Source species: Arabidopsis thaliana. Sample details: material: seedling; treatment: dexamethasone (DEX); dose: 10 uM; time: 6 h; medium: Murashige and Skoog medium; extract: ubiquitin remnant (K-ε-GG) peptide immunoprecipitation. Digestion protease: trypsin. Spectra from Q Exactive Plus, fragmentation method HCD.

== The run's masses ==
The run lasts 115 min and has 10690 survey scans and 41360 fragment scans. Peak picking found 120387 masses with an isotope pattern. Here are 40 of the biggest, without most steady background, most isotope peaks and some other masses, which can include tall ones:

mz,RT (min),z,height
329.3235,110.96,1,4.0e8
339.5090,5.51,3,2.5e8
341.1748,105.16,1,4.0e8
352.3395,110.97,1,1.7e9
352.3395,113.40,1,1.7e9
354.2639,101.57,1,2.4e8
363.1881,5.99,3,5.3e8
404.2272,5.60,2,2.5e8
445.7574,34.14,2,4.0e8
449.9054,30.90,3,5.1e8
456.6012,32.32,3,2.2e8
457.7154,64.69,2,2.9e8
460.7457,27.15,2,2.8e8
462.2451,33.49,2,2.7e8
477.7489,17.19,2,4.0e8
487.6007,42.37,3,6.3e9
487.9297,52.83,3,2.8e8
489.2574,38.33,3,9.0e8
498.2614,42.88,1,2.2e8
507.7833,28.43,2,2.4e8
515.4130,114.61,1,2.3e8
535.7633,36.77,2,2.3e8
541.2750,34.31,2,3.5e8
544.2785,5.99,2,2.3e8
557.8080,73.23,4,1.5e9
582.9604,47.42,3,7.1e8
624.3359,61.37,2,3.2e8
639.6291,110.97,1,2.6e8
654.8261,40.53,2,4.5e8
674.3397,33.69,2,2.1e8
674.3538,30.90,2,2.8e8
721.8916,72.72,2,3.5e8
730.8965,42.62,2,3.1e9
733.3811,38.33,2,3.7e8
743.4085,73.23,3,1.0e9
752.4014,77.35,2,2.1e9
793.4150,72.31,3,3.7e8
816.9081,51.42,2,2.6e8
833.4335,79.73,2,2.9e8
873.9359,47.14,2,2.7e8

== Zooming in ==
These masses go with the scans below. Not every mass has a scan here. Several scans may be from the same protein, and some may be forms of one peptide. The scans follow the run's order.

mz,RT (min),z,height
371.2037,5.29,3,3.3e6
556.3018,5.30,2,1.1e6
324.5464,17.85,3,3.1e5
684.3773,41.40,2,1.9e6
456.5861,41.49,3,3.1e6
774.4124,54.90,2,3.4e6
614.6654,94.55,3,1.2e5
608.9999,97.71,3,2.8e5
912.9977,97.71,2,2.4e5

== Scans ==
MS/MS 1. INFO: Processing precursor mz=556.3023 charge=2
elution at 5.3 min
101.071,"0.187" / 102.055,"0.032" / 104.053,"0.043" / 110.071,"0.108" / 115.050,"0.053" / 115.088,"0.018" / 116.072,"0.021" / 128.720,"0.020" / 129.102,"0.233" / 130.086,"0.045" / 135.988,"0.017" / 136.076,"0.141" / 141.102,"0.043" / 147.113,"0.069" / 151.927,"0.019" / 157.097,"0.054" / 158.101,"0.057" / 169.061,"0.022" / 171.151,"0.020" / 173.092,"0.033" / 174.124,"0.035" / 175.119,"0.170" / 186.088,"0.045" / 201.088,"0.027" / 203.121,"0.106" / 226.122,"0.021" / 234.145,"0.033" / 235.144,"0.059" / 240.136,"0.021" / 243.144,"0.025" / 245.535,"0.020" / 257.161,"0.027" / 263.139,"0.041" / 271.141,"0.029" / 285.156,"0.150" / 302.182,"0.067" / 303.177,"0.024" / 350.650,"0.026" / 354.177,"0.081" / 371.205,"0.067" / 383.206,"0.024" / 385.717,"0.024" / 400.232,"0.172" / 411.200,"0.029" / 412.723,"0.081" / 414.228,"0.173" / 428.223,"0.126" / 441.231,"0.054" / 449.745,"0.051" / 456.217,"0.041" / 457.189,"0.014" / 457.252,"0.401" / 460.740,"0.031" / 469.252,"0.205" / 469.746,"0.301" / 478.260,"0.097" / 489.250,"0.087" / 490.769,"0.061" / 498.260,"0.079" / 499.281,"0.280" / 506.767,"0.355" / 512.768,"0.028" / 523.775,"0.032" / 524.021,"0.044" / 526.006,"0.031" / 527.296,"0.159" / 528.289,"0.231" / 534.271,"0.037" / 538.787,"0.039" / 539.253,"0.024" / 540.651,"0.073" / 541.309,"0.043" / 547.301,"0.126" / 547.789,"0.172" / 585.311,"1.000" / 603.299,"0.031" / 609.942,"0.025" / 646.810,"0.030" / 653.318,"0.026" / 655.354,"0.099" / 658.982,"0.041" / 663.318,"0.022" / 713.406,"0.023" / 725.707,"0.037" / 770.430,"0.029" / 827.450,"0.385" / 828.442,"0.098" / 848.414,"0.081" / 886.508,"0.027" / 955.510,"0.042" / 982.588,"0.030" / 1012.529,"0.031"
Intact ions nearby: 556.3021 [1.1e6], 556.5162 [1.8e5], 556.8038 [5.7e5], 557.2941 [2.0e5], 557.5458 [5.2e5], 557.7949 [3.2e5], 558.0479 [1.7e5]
Assignments: 101.07 is immonium Q | 129.10 is a2 | 157.10 is b2 | 175.12 is y1 | 186.09 is GQ internal | 257.16 is a3 | 285.16 is b3 | 303.18 is y3 | 371.21 is QK[GG] internal | 383.21 is y4-NH3 | 400.23 is y4 | 414.23 is y8^2+ | 428.22 is GQK[GG] internal | 457.25 is y5 | 469.25 is b10^2+ | 469.75 is y9-NH3^2+ | 478.26 is y9^2+ | 498.26 is y10-NH3^2+ | 506.77 is y10^2+ | 527.30 is b4 | 528.29 is y6 | 547.30 is precursor-H2O^2+ | 547.79 is precursor-NH3^2+ | 585.31 is y7 | 655.35 is b6 | 827.45 is y8 | 955.51 is y9 | 1012.53 is y10
Assignment: VGQK[GG]GAGPGAR - firm
From: Thiohydroximate-O-sulfate sulfur/sulfate-lyase (nitrile-forming) NSP5 (NSP5, Q93XW5)

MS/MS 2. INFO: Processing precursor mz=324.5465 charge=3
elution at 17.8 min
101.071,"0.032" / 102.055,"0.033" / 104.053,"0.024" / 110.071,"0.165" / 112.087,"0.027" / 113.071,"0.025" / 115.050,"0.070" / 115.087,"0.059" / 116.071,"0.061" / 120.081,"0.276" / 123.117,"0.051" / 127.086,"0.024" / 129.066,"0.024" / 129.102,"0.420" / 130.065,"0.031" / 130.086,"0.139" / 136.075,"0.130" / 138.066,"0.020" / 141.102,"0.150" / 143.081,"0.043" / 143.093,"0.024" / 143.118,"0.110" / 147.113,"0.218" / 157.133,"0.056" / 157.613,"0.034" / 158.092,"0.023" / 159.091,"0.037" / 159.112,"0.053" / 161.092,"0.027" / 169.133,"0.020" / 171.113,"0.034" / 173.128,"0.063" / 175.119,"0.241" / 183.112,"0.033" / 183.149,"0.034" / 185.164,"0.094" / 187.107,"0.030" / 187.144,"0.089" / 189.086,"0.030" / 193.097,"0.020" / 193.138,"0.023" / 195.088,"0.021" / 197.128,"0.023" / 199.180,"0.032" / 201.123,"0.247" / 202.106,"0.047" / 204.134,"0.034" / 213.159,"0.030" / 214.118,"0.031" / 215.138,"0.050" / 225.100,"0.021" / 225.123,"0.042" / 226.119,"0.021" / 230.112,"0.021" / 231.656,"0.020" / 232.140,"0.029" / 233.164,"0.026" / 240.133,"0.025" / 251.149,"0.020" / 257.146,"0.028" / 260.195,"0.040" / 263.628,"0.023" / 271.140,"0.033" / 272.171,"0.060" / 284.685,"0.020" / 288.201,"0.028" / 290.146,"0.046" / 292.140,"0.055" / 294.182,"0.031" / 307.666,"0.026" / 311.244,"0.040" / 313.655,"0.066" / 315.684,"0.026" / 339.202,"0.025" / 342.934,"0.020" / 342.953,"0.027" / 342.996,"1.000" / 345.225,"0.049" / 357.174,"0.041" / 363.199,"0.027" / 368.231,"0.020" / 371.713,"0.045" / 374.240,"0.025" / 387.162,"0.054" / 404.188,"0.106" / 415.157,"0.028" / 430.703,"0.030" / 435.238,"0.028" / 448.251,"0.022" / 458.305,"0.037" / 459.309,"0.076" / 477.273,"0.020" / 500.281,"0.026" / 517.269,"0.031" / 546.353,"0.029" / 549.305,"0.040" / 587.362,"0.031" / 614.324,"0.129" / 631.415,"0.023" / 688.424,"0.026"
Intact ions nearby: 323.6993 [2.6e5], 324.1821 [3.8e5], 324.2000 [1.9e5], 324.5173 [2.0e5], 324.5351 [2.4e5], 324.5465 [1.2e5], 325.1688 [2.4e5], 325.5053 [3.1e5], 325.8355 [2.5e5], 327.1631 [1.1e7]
Assignments: 102.06 is immonium E | 113.07 is b3-H2O^2+ | 129.10 is y1-H2O | 130.09 is y1-NH3 | 147.11 is y1 | 187.14 is y3^2+ | 226.12 is b3-NH3 | 260.20 is y2 | 500.28 is b5
Assignment: KGGKEVLLK - speculative; or KKVNELIK - speculative
Different peptides fit this precursor.
From: Reverse transcriptase domain-containing protein (AXX17_At3g37030, A0A178VKR4), if the peptide is right

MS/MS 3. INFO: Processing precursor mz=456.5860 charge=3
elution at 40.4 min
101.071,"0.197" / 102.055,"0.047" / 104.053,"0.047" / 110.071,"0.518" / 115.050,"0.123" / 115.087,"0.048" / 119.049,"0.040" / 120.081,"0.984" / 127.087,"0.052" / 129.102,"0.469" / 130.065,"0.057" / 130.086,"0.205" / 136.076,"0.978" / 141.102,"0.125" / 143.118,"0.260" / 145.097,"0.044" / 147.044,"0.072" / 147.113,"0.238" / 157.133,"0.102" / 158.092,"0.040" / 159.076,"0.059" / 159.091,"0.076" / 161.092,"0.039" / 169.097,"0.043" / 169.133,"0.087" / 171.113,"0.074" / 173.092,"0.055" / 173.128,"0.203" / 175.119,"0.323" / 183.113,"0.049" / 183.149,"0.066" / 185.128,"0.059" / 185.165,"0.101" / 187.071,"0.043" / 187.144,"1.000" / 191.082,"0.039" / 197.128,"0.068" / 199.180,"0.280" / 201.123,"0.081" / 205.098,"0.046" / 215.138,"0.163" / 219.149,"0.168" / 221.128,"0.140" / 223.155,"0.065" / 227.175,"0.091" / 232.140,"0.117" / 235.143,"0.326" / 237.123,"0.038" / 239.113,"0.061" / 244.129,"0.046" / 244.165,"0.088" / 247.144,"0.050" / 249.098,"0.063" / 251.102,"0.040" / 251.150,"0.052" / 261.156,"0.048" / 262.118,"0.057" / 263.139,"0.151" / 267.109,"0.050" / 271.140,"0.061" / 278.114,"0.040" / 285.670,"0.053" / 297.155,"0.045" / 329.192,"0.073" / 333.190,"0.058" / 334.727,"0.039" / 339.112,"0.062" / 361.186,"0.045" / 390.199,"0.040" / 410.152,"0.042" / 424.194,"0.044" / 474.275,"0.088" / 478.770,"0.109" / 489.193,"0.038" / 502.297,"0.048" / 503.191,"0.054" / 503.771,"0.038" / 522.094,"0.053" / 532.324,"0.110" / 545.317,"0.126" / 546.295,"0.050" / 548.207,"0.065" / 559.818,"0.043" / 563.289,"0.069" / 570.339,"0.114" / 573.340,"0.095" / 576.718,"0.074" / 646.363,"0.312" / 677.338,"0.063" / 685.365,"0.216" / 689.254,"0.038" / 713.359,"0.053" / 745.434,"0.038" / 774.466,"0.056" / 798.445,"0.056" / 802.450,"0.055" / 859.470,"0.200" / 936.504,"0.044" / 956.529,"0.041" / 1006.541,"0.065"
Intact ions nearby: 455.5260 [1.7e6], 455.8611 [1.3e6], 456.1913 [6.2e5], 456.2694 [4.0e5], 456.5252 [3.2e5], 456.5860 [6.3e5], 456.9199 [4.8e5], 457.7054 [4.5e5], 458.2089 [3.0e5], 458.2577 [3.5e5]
Assignments: 120.08 is immonium F | 136.08 is immonium Y | 158.09 is y1-NH3 | 175.12 is y1 | 232.14 is y2 | 235.14 is a2 | 262.12 is FGG internal | 263.14 is b2 | 361.19 is VFGG internal | 474.28 is y3 | 503.77 is y9^2+ | 545.32 is y4 | 646.36 is y5 | 745.43 is y6 | 802.45 is y7 | 859.47 is y8 | 1006.54 is y9
Assignment: VYVFGGVTAK[GG]GR - firm
From: Thiohydroximate-O-sulfate sulfur/sulfate-lyase (nitrile-forming) NSP5 (NSP5, Q93XW5)

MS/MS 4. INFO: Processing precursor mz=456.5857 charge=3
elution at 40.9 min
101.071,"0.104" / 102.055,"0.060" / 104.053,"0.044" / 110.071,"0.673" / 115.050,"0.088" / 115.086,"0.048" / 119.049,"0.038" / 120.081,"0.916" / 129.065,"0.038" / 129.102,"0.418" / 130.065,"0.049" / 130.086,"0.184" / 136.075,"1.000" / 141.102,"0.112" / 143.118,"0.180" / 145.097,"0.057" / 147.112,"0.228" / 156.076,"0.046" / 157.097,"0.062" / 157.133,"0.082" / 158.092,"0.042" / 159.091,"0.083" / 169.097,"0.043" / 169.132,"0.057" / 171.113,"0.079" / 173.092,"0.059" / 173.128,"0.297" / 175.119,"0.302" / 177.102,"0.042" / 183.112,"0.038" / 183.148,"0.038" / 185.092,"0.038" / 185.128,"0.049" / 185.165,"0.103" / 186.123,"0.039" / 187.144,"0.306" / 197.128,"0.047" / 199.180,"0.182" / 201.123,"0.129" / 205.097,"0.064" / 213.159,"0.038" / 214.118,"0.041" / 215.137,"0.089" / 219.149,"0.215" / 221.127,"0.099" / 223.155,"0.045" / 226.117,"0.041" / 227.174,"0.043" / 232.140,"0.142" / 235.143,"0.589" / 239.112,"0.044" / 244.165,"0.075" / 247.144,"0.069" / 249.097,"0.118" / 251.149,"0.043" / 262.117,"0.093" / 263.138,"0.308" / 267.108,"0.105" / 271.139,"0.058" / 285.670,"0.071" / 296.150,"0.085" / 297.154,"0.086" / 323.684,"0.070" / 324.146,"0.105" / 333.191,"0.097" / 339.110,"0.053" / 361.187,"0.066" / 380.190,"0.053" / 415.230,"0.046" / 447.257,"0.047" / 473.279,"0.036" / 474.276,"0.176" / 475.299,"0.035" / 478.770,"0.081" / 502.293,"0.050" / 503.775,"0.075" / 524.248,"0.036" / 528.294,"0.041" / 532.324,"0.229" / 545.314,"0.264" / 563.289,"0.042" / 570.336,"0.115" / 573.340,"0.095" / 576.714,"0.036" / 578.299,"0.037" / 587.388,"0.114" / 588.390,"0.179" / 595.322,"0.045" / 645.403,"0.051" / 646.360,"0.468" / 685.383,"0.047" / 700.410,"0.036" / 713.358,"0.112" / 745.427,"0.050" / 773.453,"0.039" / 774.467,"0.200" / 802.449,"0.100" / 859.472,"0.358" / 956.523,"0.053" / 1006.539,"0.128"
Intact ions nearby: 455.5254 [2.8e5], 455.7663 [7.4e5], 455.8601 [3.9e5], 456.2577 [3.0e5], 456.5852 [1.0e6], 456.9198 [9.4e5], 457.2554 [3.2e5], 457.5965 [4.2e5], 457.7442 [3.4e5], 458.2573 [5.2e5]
Same precursor as scan 3. The peaks in common include scan 3's y3, y4, y5, y6, y7, y8, y9 and y9^2+.
Assignments: 120.08 is immonium F | 136.08 is immonium Y | 158.09 is y1-NH3 | 175.12 is y1 | 214.12 is GGV internal | 232.14 is y2 | 235.14 is a2 | 262.12 is FGG internal | 263.14 is b2 | 323.68 is y5^2+ | 361.19 is VFGG internal | 415.23 is TAK[GG] internal | 474.28 is y3 | 503.78 is y9^2+ | 545.31 is y4 | 646.36 is y5 | 745.43 is y6 | 802.45 is y7 | 859.47 is y8 | 1006.54 is y9
Assignment: VYVFGGVTAK[GG]GR - firm
From: Thiohydroximate-O-sulfate sulfur/sulfate-lyase (nitrile-forming) NSP5 (NSP5, Q93XW5)

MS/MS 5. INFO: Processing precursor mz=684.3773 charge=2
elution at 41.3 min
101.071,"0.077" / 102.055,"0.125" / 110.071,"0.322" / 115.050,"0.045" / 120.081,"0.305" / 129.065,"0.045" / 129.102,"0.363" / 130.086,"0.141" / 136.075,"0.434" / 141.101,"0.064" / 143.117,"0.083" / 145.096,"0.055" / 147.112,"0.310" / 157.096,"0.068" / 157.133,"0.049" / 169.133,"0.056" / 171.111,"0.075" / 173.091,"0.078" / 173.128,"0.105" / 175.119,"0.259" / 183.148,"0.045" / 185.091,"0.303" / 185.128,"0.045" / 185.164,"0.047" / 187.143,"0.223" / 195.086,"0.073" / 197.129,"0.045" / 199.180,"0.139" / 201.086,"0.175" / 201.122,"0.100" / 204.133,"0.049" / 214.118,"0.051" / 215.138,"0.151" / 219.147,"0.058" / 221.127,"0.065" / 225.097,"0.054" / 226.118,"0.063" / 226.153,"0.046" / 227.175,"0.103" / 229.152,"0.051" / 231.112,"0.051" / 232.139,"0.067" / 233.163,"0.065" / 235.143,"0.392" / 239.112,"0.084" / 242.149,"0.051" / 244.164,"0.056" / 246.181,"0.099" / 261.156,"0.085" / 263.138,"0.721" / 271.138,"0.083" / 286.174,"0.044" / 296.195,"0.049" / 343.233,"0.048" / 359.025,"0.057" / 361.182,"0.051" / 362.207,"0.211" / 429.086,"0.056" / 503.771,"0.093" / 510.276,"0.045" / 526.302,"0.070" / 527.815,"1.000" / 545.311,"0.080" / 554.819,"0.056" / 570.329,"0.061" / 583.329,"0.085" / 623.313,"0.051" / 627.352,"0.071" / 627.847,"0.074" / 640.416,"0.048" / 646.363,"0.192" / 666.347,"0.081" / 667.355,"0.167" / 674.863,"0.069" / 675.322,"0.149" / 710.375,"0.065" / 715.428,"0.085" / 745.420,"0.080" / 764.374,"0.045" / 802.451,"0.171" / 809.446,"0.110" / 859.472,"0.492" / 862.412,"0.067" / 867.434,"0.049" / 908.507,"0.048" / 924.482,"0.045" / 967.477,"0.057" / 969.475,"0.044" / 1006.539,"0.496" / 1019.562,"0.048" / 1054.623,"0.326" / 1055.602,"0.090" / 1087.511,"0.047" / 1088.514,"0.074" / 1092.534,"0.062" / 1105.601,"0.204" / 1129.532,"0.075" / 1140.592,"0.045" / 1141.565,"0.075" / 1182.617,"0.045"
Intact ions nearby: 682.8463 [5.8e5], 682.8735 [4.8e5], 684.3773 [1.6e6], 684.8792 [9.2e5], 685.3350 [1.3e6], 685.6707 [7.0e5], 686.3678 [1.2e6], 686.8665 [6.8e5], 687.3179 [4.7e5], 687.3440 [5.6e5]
Same neutral mass as scan 3, at another charge. Shared peaks include scan 3's y2, y4, y5, y6, y7, y8, y9 and y9^2+.
Assignments: 120.08 is immonium F | 136.08 is immonium Y | 175.12 is y1 | 214.12 is GGV internal | 232.14 is y2 | 235.14 is a2 | 263.14 is b2 | 362.21 is b3 | 503.77 is y9^2+ | 545.31 is y4 | 623.31 is b6 | 646.36 is y5 | 745.42 is y6 | 802.45 is y7 | 859.47 is y8 | 1006.54 is y9 | 1105.60 is y10
Assignment: VYVFGGVTAK[GG]GR - firm
From: Thiohydroximate-O-sulfate sulfur/sulfate-lyase (nitrile-forming) NSP5 (NSP5, Q93XW5)

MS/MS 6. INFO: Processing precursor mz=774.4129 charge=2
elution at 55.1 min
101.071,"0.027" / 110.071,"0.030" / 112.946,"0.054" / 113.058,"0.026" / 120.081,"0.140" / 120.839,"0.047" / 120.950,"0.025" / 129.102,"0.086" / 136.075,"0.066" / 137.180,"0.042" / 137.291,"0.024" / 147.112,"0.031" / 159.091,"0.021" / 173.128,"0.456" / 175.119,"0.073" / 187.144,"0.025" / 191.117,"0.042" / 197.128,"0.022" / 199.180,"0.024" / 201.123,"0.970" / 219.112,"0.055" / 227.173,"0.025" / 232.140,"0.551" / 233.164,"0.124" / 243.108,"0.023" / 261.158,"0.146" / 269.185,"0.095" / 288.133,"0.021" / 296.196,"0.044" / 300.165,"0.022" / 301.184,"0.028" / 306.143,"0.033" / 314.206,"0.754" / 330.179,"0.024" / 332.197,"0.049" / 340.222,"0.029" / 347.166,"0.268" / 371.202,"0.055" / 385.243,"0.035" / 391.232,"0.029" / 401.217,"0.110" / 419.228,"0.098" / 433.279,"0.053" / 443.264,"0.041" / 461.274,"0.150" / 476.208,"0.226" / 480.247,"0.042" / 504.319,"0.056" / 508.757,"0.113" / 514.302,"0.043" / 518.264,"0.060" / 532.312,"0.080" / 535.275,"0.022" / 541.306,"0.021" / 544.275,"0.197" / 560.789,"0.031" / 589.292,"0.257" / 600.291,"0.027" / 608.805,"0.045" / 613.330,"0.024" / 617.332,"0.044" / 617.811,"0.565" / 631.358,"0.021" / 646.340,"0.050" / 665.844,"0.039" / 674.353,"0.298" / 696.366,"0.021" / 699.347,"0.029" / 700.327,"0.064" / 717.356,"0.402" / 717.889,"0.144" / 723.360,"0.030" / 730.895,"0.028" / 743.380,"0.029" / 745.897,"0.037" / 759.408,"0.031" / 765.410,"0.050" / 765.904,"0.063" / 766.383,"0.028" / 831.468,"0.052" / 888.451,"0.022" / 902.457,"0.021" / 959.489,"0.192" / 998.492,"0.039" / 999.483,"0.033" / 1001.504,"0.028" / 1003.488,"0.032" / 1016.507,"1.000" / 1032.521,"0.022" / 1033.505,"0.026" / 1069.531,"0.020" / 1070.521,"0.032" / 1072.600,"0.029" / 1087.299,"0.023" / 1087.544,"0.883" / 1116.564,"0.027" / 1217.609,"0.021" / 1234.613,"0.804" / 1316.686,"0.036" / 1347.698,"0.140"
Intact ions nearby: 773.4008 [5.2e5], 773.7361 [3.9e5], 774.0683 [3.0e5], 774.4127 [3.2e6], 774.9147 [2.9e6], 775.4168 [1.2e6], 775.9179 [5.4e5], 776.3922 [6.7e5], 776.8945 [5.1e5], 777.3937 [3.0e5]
Assignments: nothing assigned
Assignment: no reliable match

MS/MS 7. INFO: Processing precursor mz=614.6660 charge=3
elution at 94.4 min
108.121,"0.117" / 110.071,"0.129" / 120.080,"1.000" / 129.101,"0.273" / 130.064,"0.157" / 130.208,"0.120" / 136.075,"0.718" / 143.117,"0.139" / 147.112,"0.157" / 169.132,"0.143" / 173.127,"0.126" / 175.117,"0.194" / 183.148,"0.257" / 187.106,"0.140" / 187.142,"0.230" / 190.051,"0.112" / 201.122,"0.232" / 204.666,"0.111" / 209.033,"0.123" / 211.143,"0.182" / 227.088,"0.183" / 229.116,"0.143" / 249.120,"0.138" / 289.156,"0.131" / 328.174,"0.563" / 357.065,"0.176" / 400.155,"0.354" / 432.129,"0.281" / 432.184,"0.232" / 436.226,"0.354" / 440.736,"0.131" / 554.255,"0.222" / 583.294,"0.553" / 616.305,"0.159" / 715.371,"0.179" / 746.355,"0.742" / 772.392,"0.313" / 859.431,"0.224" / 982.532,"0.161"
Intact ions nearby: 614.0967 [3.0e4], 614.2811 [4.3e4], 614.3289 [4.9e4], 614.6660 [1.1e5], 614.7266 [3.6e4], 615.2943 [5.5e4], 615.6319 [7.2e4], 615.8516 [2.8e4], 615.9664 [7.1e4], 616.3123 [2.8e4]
Assignments: 120.08 is immonium F | 129.10 is a2 | 136.08 is immonium Y | 175.12 is y1 | 183.15 is PI-CO internal | 211.14 is PI internal | 289.16 is y3 | 436.23 is y4 | 583.29 is y5 | 616.31 is b7 | 715.37 is b8 | 746.36 is y6 | 772.39 is b9 | 859.43 is y7 | 982.53 is b11
Assignment: VGVAM[Oxidation]AAVGPIIYFFGGR picked at isotope +1 - firm
From: thiohydroximate-O-sulfate sulfate/sulfur-lyase (nitrile-forming) (AT9943_LOCUS10409, A0A7G2EIY8)

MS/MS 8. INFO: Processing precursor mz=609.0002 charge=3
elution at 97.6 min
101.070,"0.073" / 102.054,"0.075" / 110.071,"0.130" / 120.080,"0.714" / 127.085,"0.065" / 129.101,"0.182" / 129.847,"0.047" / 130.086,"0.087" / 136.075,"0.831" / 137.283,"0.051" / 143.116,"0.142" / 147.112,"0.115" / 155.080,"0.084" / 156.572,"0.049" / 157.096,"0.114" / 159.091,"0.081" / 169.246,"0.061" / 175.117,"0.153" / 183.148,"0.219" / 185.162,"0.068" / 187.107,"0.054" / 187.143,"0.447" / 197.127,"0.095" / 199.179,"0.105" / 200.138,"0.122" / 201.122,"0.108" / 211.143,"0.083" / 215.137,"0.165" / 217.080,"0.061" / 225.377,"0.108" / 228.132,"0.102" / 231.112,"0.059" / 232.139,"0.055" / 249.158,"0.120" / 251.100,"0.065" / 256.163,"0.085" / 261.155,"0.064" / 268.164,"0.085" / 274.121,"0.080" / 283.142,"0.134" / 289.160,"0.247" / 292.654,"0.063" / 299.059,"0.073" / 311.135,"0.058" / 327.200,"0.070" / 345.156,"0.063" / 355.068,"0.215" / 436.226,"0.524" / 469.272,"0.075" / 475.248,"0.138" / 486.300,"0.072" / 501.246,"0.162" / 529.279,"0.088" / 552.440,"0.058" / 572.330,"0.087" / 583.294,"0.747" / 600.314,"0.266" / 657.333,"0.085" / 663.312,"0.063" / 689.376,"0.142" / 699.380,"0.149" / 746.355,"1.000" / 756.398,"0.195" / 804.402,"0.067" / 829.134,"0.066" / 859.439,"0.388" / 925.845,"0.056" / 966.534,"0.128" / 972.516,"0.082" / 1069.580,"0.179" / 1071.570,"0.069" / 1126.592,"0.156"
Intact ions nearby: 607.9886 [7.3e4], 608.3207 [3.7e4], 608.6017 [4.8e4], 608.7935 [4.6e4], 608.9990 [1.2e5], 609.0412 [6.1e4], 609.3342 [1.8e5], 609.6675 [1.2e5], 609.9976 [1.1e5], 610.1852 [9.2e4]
Assignments: 120.08 is immonium F | 127.09 is GP-CO internal | 129.10 is a2 | 136.08 is immonium Y | 155.08 is GP internal | 157.10 is b2 | 175.12 is y1 | 183.15 is PI-CO internal | 211.14 is PI internal | 228.13 is GVA internal | 232.14 is y2 | 256.16 is b3 | 268.16 is GPI internal | 274.12 is AMA internal | 283.14 is YF-CO internal | 289.16 is y3 | 311.14 is YF internal | 327.20 is b4 | 345.16 is AMAA internal | 436.23 is y4 | 529.28 is b6 | 583.29 is y5 | 600.31 is b7 | 699.38 is b8 | 746.36 is y6 | 756.40 is b9 | 859.44 is y7 | 966.53 is b11 | 972.52 is y8 | 1069.58 is y9 | 1126.59 is y10
Assignment: VGVAMAAVGPIIYFFGGR - firm
From: thiohydroximate-O-sulfate sulfate/sulfur-lyase (nitrile-forming) (AT9943_LOCUS10409, A0A7G2EIY8)

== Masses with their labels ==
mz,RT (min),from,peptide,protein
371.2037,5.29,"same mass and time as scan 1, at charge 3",VGQK[GG]GAGPGAR,NSP5
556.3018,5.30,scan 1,VGQK[GG]GAGPGAR,NSP5
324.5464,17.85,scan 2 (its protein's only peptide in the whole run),KGGKEVLLK (only a guess),"Reverse transcriptase domain-containing protein (A0A178VKR4), if the peptide is right (rests on one peptide)"
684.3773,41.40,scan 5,VYVFGGVTAK[GG]GR,NSP5
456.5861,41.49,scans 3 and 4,VYVFGGVTAK[GG]GR,NSP5
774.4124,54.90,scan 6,unknown,-
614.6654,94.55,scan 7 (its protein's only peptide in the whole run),VGVAM[Oxidation]AAVGPIIYFFGGR picked at isotope +1,thiohydroximate-O-sulfate sulfate/sulfur-lyase (nitrile-forming) (A0A7G2EIY8) (rests on one peptide)
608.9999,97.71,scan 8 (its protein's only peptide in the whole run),VGVAMAAVGPIIYFFGGR,thiohydroximate-O-sulfate sulfate/sulfur-lyase (nitrile-forming) (A0A7G2EIY8) (rests on one peptide)
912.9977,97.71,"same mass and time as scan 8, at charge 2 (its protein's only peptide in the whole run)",VGVAMAAVGPIIYFFGGR,thiohydroximate-O-sulfate sulfate/sulfur-lyase (nitrile-forming) (A0A7G2EIY8) (rests on one peptide)

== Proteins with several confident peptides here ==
- Scans 1, 3, 4 and 5: 2 peptides of Thiohydroximate-O-sulfate sulfur/sulfate-lyase (nitrile-forming) NSP5 (NSP5, Q93XW5). These scans cover residues 11-21 and 135-146 of its 326 residues.